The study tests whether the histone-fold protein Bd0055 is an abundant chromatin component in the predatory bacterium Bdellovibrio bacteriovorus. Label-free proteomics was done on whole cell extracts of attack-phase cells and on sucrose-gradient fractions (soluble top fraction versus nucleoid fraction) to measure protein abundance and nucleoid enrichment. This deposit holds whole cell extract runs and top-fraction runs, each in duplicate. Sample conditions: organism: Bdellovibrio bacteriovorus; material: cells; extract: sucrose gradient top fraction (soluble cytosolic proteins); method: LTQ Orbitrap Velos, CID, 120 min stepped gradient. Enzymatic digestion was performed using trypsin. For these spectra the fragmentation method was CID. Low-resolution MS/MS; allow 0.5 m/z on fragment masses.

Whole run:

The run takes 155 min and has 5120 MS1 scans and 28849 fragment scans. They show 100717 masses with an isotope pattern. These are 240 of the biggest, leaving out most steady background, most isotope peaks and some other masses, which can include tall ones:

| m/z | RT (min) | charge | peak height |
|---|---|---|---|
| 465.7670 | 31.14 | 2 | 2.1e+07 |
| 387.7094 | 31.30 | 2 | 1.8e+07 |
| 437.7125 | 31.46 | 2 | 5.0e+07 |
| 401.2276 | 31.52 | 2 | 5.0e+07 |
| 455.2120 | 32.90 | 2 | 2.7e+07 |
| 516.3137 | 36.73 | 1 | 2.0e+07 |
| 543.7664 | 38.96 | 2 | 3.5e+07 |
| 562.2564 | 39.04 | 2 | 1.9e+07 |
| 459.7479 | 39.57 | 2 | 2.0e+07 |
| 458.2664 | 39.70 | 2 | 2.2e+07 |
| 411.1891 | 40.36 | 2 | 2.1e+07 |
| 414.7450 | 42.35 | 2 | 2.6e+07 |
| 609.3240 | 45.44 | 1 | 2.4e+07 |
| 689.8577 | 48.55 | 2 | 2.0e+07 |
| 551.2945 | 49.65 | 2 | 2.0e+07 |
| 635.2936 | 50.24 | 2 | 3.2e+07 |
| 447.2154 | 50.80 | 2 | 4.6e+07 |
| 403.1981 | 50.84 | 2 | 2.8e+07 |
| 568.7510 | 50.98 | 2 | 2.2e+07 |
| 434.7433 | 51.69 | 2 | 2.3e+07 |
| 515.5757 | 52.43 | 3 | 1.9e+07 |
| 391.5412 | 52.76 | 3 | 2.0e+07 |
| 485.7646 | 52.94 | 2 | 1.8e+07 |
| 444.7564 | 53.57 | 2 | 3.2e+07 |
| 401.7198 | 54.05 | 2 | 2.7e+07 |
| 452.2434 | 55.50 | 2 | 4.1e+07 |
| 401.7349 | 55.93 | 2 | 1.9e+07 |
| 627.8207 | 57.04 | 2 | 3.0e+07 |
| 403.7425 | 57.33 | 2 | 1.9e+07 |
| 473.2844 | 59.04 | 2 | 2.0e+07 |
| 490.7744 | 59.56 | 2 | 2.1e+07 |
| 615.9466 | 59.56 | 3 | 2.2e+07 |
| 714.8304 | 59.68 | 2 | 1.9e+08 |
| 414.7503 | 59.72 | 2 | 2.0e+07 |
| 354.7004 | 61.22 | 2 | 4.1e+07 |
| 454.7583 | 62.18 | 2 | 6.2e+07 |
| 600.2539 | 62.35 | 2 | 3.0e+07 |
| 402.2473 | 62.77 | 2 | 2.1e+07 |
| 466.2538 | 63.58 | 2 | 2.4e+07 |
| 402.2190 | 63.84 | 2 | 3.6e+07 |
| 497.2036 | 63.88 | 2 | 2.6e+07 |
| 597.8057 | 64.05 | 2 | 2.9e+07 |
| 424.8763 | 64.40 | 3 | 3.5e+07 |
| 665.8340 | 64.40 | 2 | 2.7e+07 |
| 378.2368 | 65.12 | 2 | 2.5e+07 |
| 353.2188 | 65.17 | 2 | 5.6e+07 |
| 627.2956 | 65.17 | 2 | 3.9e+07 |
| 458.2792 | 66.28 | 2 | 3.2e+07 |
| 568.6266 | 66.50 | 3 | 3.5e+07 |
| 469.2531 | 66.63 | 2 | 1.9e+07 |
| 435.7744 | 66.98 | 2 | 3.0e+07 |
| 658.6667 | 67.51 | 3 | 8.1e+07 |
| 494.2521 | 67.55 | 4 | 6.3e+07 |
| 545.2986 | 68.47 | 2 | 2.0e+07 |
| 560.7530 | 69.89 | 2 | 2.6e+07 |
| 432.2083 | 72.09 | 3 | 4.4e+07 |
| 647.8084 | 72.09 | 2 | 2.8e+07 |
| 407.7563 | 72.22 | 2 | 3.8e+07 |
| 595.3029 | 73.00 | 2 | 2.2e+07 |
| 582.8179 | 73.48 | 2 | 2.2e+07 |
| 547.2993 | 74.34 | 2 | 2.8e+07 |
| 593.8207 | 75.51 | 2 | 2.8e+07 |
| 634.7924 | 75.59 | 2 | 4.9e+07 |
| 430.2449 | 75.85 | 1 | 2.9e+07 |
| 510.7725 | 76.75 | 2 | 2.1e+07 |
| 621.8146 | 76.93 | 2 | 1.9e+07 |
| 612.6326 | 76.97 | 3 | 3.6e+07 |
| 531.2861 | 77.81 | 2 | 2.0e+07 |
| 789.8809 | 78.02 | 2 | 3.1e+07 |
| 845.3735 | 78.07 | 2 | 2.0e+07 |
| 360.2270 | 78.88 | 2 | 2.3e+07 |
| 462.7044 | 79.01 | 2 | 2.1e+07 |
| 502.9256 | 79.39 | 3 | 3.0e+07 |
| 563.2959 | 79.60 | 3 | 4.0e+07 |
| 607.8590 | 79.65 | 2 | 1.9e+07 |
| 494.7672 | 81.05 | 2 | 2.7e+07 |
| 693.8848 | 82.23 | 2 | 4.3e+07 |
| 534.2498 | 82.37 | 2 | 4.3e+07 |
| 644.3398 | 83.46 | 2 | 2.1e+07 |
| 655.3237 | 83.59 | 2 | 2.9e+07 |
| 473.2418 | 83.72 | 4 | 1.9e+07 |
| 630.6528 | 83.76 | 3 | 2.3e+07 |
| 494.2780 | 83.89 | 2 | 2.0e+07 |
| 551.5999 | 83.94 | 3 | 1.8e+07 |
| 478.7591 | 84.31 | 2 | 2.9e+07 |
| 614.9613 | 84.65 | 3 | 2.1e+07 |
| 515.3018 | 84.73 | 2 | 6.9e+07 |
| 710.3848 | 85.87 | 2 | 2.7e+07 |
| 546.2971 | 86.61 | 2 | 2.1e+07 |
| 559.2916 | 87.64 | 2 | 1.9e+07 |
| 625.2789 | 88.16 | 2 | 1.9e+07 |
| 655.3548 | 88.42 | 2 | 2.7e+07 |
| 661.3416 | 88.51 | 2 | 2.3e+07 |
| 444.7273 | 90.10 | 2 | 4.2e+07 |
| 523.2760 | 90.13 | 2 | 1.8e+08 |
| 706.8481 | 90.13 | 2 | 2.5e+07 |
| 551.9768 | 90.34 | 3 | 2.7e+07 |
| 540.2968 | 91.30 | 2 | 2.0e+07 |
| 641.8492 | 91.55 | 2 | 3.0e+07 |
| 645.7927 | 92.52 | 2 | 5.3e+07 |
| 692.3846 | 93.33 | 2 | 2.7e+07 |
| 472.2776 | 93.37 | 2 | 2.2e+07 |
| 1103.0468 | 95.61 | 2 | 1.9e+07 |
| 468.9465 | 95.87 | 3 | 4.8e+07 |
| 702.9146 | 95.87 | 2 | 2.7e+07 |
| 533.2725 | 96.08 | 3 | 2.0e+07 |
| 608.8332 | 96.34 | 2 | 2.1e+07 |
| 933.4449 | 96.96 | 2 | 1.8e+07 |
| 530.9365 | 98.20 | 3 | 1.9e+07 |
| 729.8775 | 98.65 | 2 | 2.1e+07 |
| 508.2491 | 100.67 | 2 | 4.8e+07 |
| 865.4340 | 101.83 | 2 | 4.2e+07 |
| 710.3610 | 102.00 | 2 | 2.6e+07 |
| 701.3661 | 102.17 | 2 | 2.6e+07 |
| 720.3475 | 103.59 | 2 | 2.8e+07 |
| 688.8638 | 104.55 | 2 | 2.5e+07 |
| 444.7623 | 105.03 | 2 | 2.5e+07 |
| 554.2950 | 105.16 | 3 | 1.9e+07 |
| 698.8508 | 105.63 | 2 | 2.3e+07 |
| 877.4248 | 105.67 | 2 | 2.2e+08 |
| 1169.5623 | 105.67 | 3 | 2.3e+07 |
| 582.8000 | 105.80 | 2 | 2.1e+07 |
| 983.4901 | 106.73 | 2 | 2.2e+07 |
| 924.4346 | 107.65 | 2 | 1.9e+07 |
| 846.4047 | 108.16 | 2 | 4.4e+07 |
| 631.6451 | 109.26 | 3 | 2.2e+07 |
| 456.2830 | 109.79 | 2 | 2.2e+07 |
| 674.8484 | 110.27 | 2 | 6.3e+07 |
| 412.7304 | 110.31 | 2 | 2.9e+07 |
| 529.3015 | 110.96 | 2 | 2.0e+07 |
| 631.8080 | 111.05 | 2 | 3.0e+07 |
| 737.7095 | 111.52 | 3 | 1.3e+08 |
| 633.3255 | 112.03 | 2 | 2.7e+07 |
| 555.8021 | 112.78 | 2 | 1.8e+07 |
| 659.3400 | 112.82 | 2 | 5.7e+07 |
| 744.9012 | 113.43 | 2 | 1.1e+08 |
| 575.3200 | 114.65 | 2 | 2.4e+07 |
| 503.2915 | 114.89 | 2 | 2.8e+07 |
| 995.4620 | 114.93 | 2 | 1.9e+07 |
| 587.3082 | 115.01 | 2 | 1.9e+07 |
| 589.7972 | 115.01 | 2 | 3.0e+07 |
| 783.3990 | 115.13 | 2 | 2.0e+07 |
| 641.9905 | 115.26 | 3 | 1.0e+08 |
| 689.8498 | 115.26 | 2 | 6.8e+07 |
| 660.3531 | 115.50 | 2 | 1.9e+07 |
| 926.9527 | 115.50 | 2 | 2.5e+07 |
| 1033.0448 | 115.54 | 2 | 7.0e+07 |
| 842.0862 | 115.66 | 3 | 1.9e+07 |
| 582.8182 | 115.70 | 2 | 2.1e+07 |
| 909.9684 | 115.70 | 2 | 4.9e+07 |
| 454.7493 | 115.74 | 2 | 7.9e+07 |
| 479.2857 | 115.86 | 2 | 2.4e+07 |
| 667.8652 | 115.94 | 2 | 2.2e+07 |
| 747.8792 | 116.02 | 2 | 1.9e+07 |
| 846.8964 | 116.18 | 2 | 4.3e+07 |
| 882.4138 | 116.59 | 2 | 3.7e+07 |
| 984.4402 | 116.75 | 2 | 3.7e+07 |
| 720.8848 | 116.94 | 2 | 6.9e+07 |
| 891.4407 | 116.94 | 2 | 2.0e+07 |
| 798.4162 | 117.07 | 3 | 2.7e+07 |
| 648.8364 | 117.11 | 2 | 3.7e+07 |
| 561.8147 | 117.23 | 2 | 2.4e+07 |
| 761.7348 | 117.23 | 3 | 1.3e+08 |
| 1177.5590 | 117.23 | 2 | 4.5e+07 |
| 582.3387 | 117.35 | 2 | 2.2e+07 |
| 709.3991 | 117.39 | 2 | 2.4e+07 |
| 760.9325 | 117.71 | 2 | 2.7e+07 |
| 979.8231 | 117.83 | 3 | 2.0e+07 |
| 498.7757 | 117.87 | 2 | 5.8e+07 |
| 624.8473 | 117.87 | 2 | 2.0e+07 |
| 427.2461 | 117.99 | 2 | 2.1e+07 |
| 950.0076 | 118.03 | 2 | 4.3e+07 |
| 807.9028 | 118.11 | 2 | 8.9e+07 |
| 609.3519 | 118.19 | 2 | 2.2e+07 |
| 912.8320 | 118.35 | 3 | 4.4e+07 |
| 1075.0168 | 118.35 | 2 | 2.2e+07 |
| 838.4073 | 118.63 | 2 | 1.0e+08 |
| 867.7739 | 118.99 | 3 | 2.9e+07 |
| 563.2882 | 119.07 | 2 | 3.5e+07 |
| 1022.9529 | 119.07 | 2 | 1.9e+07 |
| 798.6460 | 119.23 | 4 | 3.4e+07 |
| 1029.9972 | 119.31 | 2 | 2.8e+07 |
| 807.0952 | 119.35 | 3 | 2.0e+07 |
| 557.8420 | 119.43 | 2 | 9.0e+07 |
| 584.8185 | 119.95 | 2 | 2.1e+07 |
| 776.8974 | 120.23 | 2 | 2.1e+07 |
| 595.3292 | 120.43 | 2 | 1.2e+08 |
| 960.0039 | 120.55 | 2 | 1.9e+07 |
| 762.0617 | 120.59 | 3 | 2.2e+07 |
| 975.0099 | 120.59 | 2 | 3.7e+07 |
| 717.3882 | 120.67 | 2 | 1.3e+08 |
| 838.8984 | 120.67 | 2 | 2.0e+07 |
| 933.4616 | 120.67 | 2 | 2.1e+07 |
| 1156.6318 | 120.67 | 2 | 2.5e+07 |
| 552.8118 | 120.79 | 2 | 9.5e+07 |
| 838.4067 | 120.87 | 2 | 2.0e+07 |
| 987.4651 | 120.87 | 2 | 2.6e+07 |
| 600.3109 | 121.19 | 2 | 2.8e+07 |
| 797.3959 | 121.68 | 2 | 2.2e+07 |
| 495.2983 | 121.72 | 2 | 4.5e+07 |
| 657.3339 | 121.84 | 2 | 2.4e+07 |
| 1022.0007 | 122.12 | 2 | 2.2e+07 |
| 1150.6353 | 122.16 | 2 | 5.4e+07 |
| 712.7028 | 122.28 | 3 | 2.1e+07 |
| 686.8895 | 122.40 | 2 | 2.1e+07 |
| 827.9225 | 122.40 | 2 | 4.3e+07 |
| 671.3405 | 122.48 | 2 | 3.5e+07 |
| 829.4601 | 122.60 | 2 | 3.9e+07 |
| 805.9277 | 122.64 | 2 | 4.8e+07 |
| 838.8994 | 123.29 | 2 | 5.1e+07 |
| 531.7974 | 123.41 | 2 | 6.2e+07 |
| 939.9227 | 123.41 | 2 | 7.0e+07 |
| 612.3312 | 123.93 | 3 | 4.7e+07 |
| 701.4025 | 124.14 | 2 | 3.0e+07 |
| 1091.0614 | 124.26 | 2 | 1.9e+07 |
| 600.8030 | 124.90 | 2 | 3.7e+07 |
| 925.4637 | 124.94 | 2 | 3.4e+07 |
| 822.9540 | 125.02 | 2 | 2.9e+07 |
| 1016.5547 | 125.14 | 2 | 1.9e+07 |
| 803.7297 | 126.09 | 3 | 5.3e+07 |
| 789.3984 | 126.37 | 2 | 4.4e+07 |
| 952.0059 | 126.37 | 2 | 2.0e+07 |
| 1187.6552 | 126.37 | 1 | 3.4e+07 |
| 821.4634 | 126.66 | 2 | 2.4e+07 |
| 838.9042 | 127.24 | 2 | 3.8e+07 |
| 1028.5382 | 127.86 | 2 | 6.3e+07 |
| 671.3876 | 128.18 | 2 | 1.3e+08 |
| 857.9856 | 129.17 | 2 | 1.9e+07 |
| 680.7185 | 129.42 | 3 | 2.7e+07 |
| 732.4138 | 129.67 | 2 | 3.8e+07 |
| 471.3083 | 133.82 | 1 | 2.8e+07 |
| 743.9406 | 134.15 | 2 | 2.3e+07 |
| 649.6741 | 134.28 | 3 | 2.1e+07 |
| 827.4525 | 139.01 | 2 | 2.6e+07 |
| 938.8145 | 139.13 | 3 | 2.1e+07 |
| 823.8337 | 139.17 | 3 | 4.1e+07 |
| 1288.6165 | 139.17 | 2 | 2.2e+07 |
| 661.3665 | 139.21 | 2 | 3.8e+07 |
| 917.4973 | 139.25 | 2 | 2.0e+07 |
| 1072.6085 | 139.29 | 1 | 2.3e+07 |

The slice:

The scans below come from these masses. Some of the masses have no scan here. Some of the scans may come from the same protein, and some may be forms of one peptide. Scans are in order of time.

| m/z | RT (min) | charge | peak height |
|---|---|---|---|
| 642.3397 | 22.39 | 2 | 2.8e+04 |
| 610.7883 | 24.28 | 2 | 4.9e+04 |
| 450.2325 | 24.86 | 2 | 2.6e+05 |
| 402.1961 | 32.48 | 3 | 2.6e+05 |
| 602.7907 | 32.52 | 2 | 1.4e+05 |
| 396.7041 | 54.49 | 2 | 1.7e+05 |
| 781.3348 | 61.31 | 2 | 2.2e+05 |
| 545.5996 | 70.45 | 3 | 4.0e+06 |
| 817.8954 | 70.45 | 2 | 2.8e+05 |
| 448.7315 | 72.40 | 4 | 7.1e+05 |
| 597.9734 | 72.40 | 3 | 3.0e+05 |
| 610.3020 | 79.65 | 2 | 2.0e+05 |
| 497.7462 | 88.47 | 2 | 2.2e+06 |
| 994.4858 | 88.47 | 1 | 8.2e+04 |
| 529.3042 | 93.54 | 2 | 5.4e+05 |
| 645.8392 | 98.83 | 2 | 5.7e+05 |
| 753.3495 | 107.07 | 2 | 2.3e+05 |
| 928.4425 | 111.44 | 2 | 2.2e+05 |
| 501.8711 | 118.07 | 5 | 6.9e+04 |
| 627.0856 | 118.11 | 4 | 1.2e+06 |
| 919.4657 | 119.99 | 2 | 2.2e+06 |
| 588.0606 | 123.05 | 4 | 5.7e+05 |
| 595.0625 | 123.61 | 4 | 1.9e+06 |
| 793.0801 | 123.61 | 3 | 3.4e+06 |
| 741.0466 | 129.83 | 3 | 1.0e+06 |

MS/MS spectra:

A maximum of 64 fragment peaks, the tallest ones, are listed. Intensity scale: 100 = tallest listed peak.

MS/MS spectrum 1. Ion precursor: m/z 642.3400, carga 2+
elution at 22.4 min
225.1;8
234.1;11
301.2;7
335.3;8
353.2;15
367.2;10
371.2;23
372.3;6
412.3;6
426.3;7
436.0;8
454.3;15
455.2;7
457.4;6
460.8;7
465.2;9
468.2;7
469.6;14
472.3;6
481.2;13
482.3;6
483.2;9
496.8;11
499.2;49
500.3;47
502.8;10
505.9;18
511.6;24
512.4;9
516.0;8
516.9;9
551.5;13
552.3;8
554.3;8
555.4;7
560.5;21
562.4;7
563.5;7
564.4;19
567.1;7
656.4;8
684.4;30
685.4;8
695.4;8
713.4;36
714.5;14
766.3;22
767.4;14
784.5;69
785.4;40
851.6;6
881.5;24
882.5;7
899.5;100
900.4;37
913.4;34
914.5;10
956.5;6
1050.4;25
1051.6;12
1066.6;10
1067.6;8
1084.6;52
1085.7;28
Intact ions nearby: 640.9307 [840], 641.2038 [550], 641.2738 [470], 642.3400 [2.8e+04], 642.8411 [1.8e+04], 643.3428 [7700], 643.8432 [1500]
Candidates:
  AQK[+57.0215]DALTGAHSK 0.75
Fragment assignments:
234.1 → y2+
353.2 → y3-H2O+
367.2 → b3-H2O+
371.2 → y3+
372.3 → y3+ iso1
472.3 → a4+
481.2 → y5-H2O+
483.2 → b4-NH3+
499.2 → y5+
554.3 → b5-NH3+
656.4 → a6+
684.4 → b6+
685.4 → b6+ iso1
695.4 → y7-H2O+
713.4 → y7+
714.5 → y7+ iso1
784.5 → y8+
881.5 → y9-H2O+
899.5 → y9+
900.4 → y9+ iso1
913.4 → b9+
914.5 → b9+ iso1
1050.4 → b10+
1051.6 → b10+ iso1
1066.6 → y10-H2O+
1084.6 → y10+
1085.7 → y10+ iso1

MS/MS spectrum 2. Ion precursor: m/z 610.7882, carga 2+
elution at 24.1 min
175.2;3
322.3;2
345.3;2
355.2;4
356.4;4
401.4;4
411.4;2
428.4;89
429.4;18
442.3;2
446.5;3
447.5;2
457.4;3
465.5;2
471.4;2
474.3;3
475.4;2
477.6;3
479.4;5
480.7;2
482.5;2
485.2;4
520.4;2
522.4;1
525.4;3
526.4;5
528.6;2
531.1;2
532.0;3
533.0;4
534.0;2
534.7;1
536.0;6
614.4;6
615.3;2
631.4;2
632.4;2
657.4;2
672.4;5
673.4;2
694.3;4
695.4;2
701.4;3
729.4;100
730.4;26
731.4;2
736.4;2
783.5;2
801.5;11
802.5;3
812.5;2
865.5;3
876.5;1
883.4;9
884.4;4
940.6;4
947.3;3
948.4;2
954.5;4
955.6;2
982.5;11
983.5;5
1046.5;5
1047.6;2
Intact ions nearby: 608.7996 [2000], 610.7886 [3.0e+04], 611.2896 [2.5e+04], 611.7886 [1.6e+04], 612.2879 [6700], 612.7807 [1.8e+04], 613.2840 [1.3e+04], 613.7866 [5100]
Candidates:
  AQREEDM[+15.9949]AVR 0.99
Fragment assignments:
175.2 → y1+
345.3 → y3+
485.2 → b4+
614.4 → b5+
615.3 → b5+ iso1
701.4 → a6+
729.4 → b6+
730.4 → b6+ iso1
736.4 → y6+
865.5 → y7+
947.3 → b8+
948.4 → b8+ iso1
1046.5 → b9+
1047.6 → b9+ iso1

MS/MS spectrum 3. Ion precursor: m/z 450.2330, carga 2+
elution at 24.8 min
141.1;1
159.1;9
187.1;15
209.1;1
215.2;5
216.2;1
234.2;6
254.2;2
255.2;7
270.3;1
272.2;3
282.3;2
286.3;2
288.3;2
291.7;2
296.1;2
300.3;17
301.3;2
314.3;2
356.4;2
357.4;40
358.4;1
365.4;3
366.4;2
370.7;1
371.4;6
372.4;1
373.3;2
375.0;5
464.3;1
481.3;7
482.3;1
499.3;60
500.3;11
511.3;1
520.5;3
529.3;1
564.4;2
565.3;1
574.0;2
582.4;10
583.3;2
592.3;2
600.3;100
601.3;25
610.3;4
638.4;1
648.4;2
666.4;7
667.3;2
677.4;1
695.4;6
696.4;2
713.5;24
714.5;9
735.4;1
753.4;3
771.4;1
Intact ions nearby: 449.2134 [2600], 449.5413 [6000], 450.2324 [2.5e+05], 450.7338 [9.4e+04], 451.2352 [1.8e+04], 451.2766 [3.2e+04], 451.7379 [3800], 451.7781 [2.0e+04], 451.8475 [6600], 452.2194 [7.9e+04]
Candidates:
  DALTGAHSK 0.99
Fragment assignments:
159.1 → a2+
187.1 → b2+
234.2 → y2+
272.2 → a3+
300.3 → b3+
357.4 → y7++
371.4 → y3+
372.4 → y3+ iso1
481.3 → y5-H2O+
499.3 → y5+
500.3 → y5+ iso1
582.4 → y6-H2O+
600.3 → y6+
601.3 → y6+ iso1
648.4 → b7-H2O+
666.4 → b7+
667.3 → b7+ iso1
695.4 → y7-H2O+
713.5 → y7+
714.5 → y7+ iso1
753.4 → b8+

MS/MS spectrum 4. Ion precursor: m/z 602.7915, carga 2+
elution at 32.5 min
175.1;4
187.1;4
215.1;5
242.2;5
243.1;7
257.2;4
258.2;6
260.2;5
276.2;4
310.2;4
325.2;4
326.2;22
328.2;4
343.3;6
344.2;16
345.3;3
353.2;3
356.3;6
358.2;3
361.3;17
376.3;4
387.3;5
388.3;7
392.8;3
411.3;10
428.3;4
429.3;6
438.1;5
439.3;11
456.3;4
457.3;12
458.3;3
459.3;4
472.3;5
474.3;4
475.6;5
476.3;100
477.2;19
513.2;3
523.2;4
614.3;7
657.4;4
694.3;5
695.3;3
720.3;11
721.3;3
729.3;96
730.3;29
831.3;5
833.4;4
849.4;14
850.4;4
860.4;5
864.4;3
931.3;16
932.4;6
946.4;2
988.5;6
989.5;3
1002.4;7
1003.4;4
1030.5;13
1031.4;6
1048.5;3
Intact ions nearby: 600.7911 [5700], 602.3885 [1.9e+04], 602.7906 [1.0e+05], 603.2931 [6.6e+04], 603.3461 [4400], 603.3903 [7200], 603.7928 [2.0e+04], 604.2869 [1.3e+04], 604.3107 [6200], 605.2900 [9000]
Against scan 2, the neutral mass is about 15.99 Da lighter. Shared peaks include that scan's b5+, b6+ and y1+. Moved by the same mass: that scan's b8+ to 931.3, b9+ to 1030.5, y6+ to 720.3, y7+ to 849.4.
Candidates:
  AQREEDMAVR 0.99
Fragment assignments:
175.1 → y1+
257.2 → y2-NH3+
356.3 → b3+
457.3 → a4+
459.3 → y4-NH3+
476.3 → y4+
477.2 → y4+ iso1
614.3 → b5+
720.3 → y6+
721.3 → y6+ iso1
729.3 → b6+
730.3 → b6+ iso1
831.3 → y7-H2O+
849.4 → y7+
850.4 → y7+ iso1
860.4 → b7+
931.3 → b8+
932.4 → b8+ iso1
988.5 → y8-NH3+
989.5 → y8-NH3+ iso1
1030.5 → b9+
1031.4 → b9+ iso1

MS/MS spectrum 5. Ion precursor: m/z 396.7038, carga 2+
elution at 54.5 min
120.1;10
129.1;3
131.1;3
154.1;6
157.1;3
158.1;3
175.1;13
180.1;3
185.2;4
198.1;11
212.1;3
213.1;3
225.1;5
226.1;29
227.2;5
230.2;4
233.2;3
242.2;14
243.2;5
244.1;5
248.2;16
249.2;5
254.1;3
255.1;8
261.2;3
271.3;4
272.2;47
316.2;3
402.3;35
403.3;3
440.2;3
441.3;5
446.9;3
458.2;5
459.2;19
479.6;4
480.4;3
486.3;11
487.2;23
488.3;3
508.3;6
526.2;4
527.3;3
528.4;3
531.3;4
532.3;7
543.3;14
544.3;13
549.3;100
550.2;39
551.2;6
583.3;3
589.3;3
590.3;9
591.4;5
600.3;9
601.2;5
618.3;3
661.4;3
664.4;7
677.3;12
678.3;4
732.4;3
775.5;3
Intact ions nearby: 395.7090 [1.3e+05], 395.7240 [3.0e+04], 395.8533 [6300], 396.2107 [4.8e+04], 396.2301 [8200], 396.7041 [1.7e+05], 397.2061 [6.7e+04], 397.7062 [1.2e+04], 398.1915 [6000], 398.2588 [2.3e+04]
Candidates: not identified

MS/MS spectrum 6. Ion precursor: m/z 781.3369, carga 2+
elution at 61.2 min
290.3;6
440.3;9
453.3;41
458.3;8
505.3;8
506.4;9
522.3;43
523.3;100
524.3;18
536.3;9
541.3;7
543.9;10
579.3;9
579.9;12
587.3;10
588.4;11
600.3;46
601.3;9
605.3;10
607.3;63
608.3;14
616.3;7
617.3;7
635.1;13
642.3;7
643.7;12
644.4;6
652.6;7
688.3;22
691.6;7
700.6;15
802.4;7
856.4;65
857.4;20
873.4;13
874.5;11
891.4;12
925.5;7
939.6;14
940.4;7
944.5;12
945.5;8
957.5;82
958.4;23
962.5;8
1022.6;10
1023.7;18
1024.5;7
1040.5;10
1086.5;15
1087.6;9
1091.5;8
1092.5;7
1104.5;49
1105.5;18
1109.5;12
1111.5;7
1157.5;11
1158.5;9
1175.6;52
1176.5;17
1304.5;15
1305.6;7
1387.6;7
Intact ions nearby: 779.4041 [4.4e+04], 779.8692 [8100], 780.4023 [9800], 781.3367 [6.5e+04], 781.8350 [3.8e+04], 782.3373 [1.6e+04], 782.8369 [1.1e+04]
Candidates:
  GSIEAM[+15.9949]TNAAM[+15.9949]YDR 0.99
Fragment assignments:
290.3 → y2+
440.3 → b5-H2O+
453.3 → y3+
458.3 → b5+
543.9 → y9-H2O++
579.3 → y10-H2O++
587.3 → b6-H2O+
588.4 → y10++
600.3 → y4+
601.3 → y4+ iso1
605.3 → b6+
688.3 → b7-H2O+
802.4 → b8-H2O+
856.4 → y7+
857.4 → y7+ iso1
873.4 → b9-H2O+
891.4 → b9+
944.5 → b10-H2O+
957.5 → y8+
958.4 → y8+ iso1
962.5 → b10+
1086.5 → y9-H2O+
1087.6 → y9-H2O+ iso1
1091.5 → b11-H2O+
1104.5 → y9+
1105.5 → y9+ iso1
1109.5 → b11+
1157.5 → y10-H2O+
1175.6 → y10+
1176.5 → y10+ iso1
1304.5 → y11+
1305.6 → y11+ iso1
1387.6 → b13+

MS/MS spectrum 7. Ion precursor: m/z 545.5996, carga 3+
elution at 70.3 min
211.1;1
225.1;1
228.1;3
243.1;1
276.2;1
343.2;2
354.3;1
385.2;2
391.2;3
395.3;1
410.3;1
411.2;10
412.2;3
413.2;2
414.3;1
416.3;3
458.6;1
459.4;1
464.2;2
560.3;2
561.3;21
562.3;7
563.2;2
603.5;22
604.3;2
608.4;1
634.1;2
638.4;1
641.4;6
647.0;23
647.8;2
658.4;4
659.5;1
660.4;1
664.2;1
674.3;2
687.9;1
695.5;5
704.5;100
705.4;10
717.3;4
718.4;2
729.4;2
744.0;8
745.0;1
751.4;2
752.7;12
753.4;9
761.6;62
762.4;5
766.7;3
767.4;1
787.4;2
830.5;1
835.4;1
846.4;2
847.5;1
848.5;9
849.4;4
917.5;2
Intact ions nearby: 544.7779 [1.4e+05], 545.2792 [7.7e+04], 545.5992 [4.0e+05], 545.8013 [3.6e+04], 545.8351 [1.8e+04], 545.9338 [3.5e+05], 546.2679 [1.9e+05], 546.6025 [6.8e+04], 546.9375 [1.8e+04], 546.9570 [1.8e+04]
Candidates:
  INDSYGHPGGDYVLK 0.99
Fragment assignments:
228.1 → b2+
343.2 → b3+
603.5 → y11++
647.0 → y12++
695.5 → y13-H2O++
704.5 → y13++
751.4 → y7+
752.7 → y14-H2O++ or y14-NH3++
761.6 → y14++
848.5 → y8+
849.4 → y8+ iso1

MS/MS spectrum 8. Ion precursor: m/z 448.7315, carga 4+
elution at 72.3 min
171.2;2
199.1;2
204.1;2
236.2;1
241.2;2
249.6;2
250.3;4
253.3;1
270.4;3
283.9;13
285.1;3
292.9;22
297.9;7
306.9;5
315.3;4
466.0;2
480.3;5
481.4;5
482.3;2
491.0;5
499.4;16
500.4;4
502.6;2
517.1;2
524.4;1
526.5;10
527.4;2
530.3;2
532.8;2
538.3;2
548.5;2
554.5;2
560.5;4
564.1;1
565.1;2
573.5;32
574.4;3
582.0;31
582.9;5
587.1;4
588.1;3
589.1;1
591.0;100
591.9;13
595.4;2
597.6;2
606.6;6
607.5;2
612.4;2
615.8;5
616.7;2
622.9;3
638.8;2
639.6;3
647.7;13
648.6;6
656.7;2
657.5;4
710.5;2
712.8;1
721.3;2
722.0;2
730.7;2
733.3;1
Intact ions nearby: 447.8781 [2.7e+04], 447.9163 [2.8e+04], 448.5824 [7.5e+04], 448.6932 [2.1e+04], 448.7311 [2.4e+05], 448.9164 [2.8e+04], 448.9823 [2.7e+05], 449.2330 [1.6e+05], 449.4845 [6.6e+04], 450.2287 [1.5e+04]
Candidates:
  IRQTIEAHDFTFEGK 0.99
Fragment assignments:
204.1 → y2+
315.3 → y3-H2O+
480.3 → y4+
499.4 → b4+
500.4 → b4+ iso1
526.5 → y9++
582.0 → y10-H2O++
591.0 → y10++
647.7 → y11++

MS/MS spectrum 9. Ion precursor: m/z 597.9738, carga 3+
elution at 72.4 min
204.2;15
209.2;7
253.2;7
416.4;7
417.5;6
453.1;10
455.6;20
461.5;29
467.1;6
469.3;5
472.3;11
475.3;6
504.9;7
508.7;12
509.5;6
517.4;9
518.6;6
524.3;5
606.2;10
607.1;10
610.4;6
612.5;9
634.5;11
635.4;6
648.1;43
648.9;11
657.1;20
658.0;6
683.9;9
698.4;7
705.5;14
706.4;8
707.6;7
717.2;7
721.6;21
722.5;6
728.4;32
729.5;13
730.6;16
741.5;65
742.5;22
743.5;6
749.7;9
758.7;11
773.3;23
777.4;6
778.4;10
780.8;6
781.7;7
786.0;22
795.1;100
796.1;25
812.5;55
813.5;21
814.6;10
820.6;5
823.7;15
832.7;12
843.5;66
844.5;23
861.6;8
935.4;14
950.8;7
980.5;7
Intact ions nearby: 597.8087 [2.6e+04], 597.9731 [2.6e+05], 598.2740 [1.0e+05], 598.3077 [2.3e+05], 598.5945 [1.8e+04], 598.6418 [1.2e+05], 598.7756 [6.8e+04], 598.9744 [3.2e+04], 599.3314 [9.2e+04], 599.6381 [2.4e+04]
Candidates:
  IRQTIEAHDFTFEGK 0.99
Fragment assignments:
204.2 → y2+
253.2 → b2-NH3+
475.3 → b8++
517.4 → y9-H2O++
606.2 → b10++
612.5 → b5+
657.1 → b11++
721.6 → b12-H2O++
728.4 → y6+
729.5 → y6+ iso1
730.6 → b12++
741.5 → b6+
742.5 → b6+ iso1
786.0 → b13-H2O++
795.1 → b13++
812.5 → b7+
813.5 → b7+ iso1
823.7 → b14++
843.5 → y7+
844.5 → y7+ iso1
980.5 → y8+

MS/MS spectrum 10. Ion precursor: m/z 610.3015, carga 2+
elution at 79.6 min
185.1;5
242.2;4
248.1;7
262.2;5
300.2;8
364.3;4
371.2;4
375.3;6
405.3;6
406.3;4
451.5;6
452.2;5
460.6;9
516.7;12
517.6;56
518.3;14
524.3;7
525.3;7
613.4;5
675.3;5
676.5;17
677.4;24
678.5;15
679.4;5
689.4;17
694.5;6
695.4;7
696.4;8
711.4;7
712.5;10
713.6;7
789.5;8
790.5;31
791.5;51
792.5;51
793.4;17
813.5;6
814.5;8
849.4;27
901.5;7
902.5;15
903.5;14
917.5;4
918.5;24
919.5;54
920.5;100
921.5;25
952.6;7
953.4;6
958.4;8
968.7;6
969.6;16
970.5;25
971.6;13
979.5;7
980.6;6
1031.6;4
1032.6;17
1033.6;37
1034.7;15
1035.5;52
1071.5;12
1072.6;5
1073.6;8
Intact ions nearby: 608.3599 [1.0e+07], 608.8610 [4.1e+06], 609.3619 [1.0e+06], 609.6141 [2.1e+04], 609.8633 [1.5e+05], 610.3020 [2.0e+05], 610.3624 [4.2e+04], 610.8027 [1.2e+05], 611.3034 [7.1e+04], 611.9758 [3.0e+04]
Candidates:
  ALDAC[+57.0215]NSLLDK 0.99
Fragment assignments:
185.1 → b2+
262.2 → y2+
300.2 → b3+
371.2 → b4+
375.3 → y3+
518.3 → y9++
689.4 → y6+
849.4 → y7+
902.5 → y8-H2O+
920.5 → y8+
921.5 → y8+ iso1
958.4 → b9+
1035.5 → y9+
1073.6 → b10+

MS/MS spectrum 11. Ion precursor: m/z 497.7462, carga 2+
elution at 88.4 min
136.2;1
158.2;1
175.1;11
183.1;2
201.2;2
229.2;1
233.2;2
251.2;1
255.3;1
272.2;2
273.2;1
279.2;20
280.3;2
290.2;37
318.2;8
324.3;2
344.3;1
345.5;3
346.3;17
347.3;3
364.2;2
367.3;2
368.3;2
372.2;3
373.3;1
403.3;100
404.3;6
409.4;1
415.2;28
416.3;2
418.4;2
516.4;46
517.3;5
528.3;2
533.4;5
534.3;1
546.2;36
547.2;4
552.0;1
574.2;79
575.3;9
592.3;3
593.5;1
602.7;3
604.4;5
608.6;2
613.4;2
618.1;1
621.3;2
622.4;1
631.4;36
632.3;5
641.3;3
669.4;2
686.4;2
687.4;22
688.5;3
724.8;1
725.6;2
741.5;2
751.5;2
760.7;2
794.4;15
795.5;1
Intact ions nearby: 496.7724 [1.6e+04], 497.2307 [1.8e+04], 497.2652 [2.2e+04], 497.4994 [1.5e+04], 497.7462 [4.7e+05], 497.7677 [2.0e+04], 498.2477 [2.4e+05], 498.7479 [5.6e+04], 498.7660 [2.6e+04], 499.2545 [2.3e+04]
Candidates:
  EAYDILDR 0.99
Fragment assignments:
175.1 → y1+
290.2 → y2+
346.3 → b3-H2O+
403.3 → y3+
404.3 → y3+ iso1
516.4 → y4+
517.3 → y4+ iso1
574.2 → b5-H2O+
575.3 → b5-H2O+ iso1
592.3 → b5+
613.4 → y5-H2O+
631.4 → y5+
632.3 → y5+ iso1
687.4 → b6-H2O+
688.5 → b6-H2O+ iso1
794.4 → y6+
795.5 → y6+ iso1

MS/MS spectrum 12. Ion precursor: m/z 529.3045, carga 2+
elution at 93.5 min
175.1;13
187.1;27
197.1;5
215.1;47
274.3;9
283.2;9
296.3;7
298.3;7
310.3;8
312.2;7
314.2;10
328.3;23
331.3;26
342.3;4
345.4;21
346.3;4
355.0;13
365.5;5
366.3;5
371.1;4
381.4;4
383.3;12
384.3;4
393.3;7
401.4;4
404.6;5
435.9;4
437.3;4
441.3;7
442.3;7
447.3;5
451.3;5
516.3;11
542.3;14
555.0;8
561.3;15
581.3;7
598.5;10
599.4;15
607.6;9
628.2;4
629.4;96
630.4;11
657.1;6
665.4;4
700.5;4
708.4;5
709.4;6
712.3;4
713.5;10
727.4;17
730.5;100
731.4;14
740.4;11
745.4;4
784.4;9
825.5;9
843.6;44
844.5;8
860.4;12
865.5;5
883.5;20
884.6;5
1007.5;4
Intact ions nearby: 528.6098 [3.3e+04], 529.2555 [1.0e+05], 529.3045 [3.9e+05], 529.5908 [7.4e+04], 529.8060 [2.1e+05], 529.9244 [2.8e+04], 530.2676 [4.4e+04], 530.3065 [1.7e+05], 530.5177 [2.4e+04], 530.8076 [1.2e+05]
Candidates:
  DVLTLGQGVR 0.99
Fragment assignments:
175.1 → y1+
187.1 → a2+
197.1 → b2-H2O+
215.1 → b2+
274.3 → y2+
310.3 → b3-H2O+
314.2 → y3-NH3+
328.3 → b3+
331.3 → y3+
401.4 → a4+
441.3 → y4-H2O+
442.3 → y4-NH3+
516.3 → y5+
542.3 → b5+
581.3 → b6-H2O+
599.4 → b6+
629.4 → y6+
630.4 → y6+ iso1
709.4 → b7-H2O+
713.5 → y7-NH3+
727.4 → b7+
730.5 → y7+
731.4 → y7+ iso1
784.4 → b8+
825.5 → y8-H2O+
843.6 → y8+
844.5 → y8+ iso1
865.5 → b9-H2O+
883.5 → b9+
884.6 → b9+ iso1

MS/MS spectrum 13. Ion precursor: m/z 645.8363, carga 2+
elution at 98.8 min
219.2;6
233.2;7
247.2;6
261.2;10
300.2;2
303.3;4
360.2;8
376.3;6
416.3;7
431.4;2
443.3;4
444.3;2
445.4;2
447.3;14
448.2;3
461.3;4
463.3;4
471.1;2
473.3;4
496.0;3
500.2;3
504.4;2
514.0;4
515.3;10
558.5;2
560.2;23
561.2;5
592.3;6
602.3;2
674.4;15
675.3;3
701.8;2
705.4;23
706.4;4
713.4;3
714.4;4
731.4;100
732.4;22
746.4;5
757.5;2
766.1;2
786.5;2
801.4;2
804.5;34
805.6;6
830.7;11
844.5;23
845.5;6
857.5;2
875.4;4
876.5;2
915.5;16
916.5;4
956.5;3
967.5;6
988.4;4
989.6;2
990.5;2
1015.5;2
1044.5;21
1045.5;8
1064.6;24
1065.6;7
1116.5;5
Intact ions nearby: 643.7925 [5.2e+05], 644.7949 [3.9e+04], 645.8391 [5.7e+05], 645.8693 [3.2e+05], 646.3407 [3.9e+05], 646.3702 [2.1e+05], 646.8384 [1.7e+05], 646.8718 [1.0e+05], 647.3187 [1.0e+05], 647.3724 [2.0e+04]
Candidates:
  FVEALGEELQR 0.99
Fragment assignments:
219.2 → a2+
247.2 → b2+
303.3 → y2+
376.3 → b3+
416.3 → y3+
447.3 → b4+
448.2 → b4+ iso1
560.2 → b5+
561.2 → b5+ iso1
674.4 → y5+
675.3 → y5+ iso1
713.4 → y6-H2O+
714.4 → y6-NH3+
731.4 → y6+
732.4 → y6+ iso1
746.4 → b7+
844.5 → y7+
845.5 → y7+ iso1
857.5 → b8-H2O+
875.4 → b8+
876.5 → b8+ iso1
915.5 → y8+
916.5 → y8+ iso1
988.4 → b9+
1044.5 → y9+
1045.5 → y9+ iso1
1116.5 → b10+

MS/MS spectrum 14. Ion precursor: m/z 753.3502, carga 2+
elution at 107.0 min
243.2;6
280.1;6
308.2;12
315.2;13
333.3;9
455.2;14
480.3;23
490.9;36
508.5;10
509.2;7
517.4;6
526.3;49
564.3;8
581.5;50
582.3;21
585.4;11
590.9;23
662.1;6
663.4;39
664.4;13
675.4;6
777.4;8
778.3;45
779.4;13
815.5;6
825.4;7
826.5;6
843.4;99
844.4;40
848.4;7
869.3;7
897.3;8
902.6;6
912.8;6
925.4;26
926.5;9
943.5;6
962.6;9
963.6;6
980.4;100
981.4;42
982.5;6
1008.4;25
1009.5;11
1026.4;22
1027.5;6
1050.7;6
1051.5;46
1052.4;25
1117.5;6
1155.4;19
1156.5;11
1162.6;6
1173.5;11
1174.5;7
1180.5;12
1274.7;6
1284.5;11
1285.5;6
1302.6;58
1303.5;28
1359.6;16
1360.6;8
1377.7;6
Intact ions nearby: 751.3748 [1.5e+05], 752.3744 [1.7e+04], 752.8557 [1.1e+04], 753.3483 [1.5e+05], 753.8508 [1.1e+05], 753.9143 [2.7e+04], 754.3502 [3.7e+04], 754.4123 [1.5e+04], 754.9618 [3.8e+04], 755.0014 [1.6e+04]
Compared with scan 9, the neutral mass is about 286.21 Da lighter. The peaks in common include scan 9's y7+ and y8+. Moved by the same mass: that scan's b6+ to 455.2 (b4+ here).
Candidates:
  [-17.0265]-QTIEAHDFTFEGK 0.99
Fragment assignments:
308.2 → b3-H2O+
315.2 → y3-H2O+
333.3 → y3+
455.2 → b4+
480.3 → y4+
490.9 → y8++
509.2 → b5-NH3+
517.4 → y9-H2O++
526.3 → b5+ or y9++
564.3 → y5-NH3+
581.5 → y5+
582.3 → y5+ iso1
590.9 → y10++
663.4 → b6+
664.4 → b6+ iso1
778.3 → b7+
779.4 → b7+ iso1
825.4 → y7-H2O+
843.4 → y7+
844.4 → y7+ iso1
925.4 → b8+
926.5 → b8+ iso1
980.4 → y8+
981.4 → y8+ iso1
1008.4 → b9-H2O+
1026.4 → b9+
1027.5 → b9+ iso1
1051.5 → y9+
1052.4 → y9+ iso1
1162.6 → y10-H2O+
1173.5 → b10+
1174.5 → b10+ iso1
1180.5 → y10+
1274.7 → a11+
1284.5 → b11-H2O+
1302.6 → b11+
1303.5 → b11+ iso1
1359.6 → b12+
1360.6 → b12+ iso1
1377.7 → y12-NH3+

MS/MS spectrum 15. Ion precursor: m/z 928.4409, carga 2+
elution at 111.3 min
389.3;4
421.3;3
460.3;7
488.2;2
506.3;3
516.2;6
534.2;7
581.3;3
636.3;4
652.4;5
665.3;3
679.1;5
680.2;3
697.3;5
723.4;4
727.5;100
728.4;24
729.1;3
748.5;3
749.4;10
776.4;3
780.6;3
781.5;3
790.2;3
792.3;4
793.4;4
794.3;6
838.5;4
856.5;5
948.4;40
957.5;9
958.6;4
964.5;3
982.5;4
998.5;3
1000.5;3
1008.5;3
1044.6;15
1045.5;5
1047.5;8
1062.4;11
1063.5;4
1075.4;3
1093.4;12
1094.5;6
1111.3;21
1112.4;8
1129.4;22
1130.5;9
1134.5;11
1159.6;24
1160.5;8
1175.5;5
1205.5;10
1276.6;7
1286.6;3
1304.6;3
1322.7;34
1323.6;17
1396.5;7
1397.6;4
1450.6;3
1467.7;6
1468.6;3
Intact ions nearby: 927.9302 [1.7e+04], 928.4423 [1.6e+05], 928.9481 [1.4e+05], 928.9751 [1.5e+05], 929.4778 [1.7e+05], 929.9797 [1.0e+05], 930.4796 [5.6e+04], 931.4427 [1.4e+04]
Candidates:
  GTM[+15.9949]DIYDSTEPGLALTR 0.99
Fragment assignments:
389.3 → y3+
460.3 → y4+
506.3 → a5+
516.2 → b5-H2O+
534.2 → b5+
697.3 → b6+
727.5 → y7+
728.4 → y7+ iso1
794.3 → b7-H2O+
838.5 → y8-H2O+
856.5 → y8+
957.5 → y9+
958.6 → y9+ iso1
982.5 → b9-H2O+
1000.5 → b9+
1044.6 → y10+
1045.5 → y10+ iso1
1111.3 → b10-H2O+
1112.4 → b10-H2O+ iso1
1129.4 → b10+
1130.5 → b10+ iso1
1159.6 → y11+
1160.5 → y11+ iso1
1304.6 → y12-H2O+
1322.7 → y12+
1323.6 → y12+ iso1
1396.5 → b13+
1397.6 → b13+ iso1
1467.7 → b14+
1468.6 → b14+ iso1

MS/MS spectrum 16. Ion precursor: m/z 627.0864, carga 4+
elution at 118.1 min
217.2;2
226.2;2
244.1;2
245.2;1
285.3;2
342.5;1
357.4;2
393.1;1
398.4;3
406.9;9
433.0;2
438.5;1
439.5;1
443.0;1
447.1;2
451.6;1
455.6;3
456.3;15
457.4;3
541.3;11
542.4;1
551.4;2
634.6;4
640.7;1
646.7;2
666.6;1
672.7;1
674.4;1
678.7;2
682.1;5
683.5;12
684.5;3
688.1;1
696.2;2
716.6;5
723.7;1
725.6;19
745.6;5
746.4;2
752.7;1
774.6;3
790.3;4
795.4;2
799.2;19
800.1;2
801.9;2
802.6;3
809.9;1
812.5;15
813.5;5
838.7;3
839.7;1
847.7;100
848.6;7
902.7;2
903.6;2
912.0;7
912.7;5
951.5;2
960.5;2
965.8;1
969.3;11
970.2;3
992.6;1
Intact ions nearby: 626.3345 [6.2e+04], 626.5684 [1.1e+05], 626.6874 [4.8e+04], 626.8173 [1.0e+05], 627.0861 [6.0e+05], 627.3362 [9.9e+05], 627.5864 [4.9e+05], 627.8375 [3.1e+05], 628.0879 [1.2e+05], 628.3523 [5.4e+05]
Candidates:
  RAEVLNEPFSLVTFDIDHFKK 0.99
Fragment assignments:
357.4 → b3+
406.9 → b7++
456.3 → b4+
457.4 → b4+ iso1
541.3 → y4-H2O+ or a5+
551.4 → b5-H2O+
682.1 → y11++
683.5 → b6+
684.5 → b6+ iso1
725.6 → y12++
795.4 → b7-NH3+
799.2 → y13++
802.6 → b14++
812.5 → b7+
813.5 → b7+ iso1
847.7 → y14++
902.7 → y7+
912.0 → y15++
969.3 → y16++

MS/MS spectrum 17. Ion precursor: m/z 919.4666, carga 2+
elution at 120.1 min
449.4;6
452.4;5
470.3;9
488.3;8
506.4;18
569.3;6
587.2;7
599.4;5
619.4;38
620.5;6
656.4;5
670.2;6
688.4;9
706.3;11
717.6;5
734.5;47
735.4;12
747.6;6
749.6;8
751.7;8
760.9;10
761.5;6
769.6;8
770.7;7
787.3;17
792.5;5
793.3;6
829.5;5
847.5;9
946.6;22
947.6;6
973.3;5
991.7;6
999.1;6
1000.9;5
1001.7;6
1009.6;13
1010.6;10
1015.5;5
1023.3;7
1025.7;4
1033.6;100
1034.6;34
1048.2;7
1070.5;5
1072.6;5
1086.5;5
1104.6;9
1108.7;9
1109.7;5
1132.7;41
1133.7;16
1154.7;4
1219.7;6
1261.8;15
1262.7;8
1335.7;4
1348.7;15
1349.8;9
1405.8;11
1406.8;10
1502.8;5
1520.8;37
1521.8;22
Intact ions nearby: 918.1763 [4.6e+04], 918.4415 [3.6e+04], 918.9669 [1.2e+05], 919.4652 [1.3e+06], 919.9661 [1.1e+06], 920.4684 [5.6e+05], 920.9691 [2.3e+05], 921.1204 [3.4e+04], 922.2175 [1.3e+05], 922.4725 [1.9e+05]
Candidates:
  FAVN[+0.9840]GSEVSVIDLGSTNK 0.95
Fragment assignments:
449.4 → y4+
488.3 → y5-H2O+
506.4 → y5+
619.4 → y6+
620.5 → y6+ iso1
688.4 → b7-H2O+
706.3 → b7+
734.5 → y7+
735.4 → y7+ iso1
760.9 → y15++
787.3 → b8-H2O+
829.5 → y8-H2O+
847.5 → y8+
946.6 → y9+
947.6 → y9+ iso1
991.7 → b10+
1015.5 → y10-H2O+
1033.6 → y10+
1034.6 → y10+ iso1
1086.5 → b11-H2O+
1104.6 → b11+
1132.7 → y11+
1133.7 → y11+ iso1
1219.7 → b12+
1261.8 → y12+
1262.7 → y12+ iso1
1348.7 → y13+
1349.8 → y13+ iso1
1405.8 → y14+
1406.8 → y14+ iso1
1502.8 → y15-H2O+
1520.8 → y15+
1521.8 → y15+ iso1

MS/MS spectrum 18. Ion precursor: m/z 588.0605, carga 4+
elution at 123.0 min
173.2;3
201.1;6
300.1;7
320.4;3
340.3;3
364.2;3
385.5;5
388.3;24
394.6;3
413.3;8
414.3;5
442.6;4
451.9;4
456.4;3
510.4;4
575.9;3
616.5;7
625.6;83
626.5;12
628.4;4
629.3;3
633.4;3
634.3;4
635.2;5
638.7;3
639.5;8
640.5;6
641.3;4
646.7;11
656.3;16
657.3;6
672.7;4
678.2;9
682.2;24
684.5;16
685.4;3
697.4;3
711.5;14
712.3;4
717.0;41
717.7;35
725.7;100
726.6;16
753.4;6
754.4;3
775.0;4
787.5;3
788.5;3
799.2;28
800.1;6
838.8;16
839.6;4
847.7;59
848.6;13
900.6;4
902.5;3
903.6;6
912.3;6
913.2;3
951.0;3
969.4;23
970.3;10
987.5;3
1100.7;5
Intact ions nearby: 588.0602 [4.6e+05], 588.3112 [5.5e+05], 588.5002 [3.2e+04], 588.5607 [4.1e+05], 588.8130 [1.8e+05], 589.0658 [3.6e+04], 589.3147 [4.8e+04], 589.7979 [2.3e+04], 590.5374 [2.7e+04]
Compared with scan 16, this peptide measures about 156.10 Da lighter. The peaks in common include scan 16's y7+, y11++, y12++, y13++, y14++ and y15++. Shifted by that mass: scan 16's b3+ to 201.1 (b2+ here), b4+ to 300.1 (b3+ here), b7+ to 656.3 (b6+ here).
Candidates:
  AEVLNEPFSLVTFDIDHFKK 0.99
Fragment assignments:
173.2 → a2+
201.1 → b2+
300.1 → b3+
413.3 → b4+
625.6 → y10++
646.7 → y16+++
656.3 → b6+
678.2 → y17-H2O+++
682.2 → y11++
684.5 → y17+++
717.0 → y18+++ or y12-NH3++
725.7 → y12++
753.4 → b7+
754.4 → b7+ iso1
787.5 → y6+
799.2 → y13++
838.8 → b15++ or y14-H2O++
847.7 → y14++
900.6 → b8+
902.5 → y7+
912.3 → y15++
969.4 → y16++ or b9-H2O+
987.5 → b9+
1100.7 → b10+

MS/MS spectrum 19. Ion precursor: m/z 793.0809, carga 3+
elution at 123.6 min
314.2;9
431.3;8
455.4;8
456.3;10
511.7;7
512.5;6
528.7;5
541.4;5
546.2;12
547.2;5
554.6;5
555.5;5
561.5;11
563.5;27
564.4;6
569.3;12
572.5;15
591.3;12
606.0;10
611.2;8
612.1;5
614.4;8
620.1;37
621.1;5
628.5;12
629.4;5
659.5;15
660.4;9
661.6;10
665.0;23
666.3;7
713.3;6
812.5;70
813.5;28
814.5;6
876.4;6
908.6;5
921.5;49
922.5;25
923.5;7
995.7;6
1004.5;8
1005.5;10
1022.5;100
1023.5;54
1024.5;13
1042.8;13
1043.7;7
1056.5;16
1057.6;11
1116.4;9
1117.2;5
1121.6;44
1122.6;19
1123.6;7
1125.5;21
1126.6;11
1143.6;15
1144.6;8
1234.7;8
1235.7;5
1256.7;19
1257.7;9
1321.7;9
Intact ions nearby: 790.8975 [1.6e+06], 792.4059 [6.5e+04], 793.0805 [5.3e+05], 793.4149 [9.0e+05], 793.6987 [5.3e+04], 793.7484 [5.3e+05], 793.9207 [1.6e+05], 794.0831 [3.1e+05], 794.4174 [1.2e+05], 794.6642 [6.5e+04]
Relative to scan 16, this peptide measures about 128.10 Da lighter. The peaks in common include scan 16's b4+ and b7+. Shifted by that mass, divided by the ion's charge: scan 16's y12++ to 661.6 (y11++ here).
Candidates:
  RAEVLNEPFSLVTFDIDHFK 0.99
Fragment assignments:
431.3 → y3+
455.4 → b8++
456.3 → b4+
511.7 → y8++
541.4 → a5+
546.2 → y4+
547.2 → y4+ iso1
561.5 → y9++
563.5 → b10-H2O++
569.3 → b5+
572.5 → b10++
620.1 → b11-H2O++
659.5 → y5+
661.6 → y11++
666.3 → b6-NH3+
812.5 → b7+
813.5 → b7+ iso1
921.5 → y7+
922.5 → y7+ iso1
1004.5 → y8-H2O+
1005.5 → y8-NH3+
1022.5 → y8+
1023.5 → y8+ iso1
1042.8 → b18++
1056.5 → b9+
1057.6 → b9+ iso1
1116.4 → b19++
1121.6 → y9+
1122.6 → y9+ iso1
1143.6 → b10+
1144.6 → b10+ iso1
1234.7 → y10+
1235.7 → y10+ iso1
1256.7 → b11+
1257.7 → b11+ iso1
1321.7 → y11+

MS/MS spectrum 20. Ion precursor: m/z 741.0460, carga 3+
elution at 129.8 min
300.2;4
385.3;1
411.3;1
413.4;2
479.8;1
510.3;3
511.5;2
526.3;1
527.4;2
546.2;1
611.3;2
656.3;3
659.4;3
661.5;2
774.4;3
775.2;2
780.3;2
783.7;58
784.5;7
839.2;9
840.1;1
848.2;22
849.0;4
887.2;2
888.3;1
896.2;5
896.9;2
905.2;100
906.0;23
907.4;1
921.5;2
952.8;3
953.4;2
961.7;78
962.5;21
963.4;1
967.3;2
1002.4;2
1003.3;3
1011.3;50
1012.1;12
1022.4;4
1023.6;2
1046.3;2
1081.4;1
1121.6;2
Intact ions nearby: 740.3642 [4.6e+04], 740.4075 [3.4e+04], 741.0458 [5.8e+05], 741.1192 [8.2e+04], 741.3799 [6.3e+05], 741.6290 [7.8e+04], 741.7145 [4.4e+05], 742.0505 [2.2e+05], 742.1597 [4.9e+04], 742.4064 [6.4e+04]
Compared with scan 18, the neutral mass is about 128.10 Da lighter. Recurring here: scan 18's b3+ and b6+. Moved by the same mass, divided by the ion's charge: scan 18's y6+ to 659.4 (y5+ here), y7+ to 774.4 (y6+ here), y14++ to 783.7 (y13++ here), y15++ to 848.2 (y14++ here).
Candidates:
  AEVLNEPFSLVTFDIDHFK 0.99
Fragment assignments:
300.2 → b3+
510.3 → b5-NH3+
656.3 → b6+
659.4 → y5+
774.4 → y6+
783.7 → y13++
848.2 → y14++
905.2 → y15++
921.5 → y7+
961.7 → y16++
1011.3 → y17++
1022.4 → y8+
1023.6 → y8+ iso1
1121.6 → y9+

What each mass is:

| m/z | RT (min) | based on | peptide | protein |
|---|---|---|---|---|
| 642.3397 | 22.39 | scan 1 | AQK[+57.0215]DALTGAHSK (uncertain) | diguanylate cyclase (Q6MPU8), if the peptide is right |
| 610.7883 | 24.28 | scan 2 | AQREEDM[+15.9949]AVR | Cytochrome c domain-containing protein (Q6MNS8) |
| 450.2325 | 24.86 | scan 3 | DALTGAHSK | diguanylate cyclase (Q6MPU8) |
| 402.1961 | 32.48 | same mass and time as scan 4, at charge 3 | AQREEDMAVR | Cytochrome c domain-containing protein (Q6MNS8) |
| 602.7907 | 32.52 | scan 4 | AQREEDMAVR | Cytochrome c domain-containing protein (Q6MNS8) |
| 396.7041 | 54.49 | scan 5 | unlabelled | - |
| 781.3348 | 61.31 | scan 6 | GSIEAM[+15.9949]TNAAM[+15.9949]YDR | diguanylate cyclase (Q6MPU8) |
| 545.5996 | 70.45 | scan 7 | INDSYGHPGGDYVLK | diguanylate cyclase (Q6MPU8) |
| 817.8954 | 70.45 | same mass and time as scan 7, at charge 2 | INDSYGHPGGDYVLK | diguanylate cyclase (Q6MPU8) |
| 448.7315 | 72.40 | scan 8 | IRQTIEAHDFTFEGK | diguanylate cyclase (Q6MPU8) |
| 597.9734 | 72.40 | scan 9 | IRQTIEAHDFTFEGK | diguanylate cyclase (Q6MPU8) |
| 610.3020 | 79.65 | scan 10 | ALDAC[+57.0215]NSLLDK | Cytochrome c domain-containing protein (Q6MNS8) |
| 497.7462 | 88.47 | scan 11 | EAYDILDR | Uncharacterized protein (Q6MI73) |
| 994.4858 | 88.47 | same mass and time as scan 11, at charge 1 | EAYDILDR | Uncharacterized protein (Q6MI73) |
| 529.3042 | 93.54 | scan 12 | DVLTLGQGVR | Cytochrome c domain-containing protein (Q6MNS8) |
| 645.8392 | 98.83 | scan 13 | FVEALGEELQR | Cytochrome c domain-containing protein (Q6MNS8) |
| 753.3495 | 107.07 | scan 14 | [-17.0265]-QTIEAHDFTFEGK | diguanylate cyclase (Q6MPU8) |
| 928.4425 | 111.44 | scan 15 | GTM[+15.9949]DIYDSTEPGLALTR | Cytochrome c domain-containing protein (Q6MNS8) |
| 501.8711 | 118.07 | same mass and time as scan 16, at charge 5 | RAEVLNEPFSLVTFDIDHFKK | diguanylate cyclase (Q6MPU8) |
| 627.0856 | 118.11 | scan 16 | RAEVLNEPFSLVTFDIDHFKK | diguanylate cyclase (Q6MPU8) |
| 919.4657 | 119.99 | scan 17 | FAVN[+0.9840]GSEVSVIDLGSTNK | diguanylate cyclase (Q6MPU8) |
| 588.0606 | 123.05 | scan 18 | AEVLNEPFSLVTFDIDHFKK | diguanylate cyclase (Q6MPU8) |
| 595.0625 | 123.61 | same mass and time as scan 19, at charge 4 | RAEVLNEPFSLVTFDIDHFK | diguanylate cyclase (Q6MPU8) |
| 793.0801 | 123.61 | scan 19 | RAEVLNEPFSLVTFDIDHFK | diguanylate cyclase (Q6MPU8) |
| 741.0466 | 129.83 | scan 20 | AEVLNEPFSLVTFDIDHFK | diguanylate cyclase (Q6MPU8) |

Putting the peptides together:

- Scans 2, 4, 10, 12, 13 and 15: 5 peptides of Cytochrome c domain-containing protein (Bd1159, Q6MNS8). These scans cover residues 58-68, 118-134, 145-164 and 480-490 of its 515 residues.
- Scans 3, 6, 7, 8, 9, 14, 16, 17, 18, 19 and 20: 10 peptides of diguanylate cyclase (Bd0742, Q6MPU8). These scans cover residues 91-108, 143-156, 160-168, 181-216 and 260-274 of its 320 residues. Scan 1 may belong here too.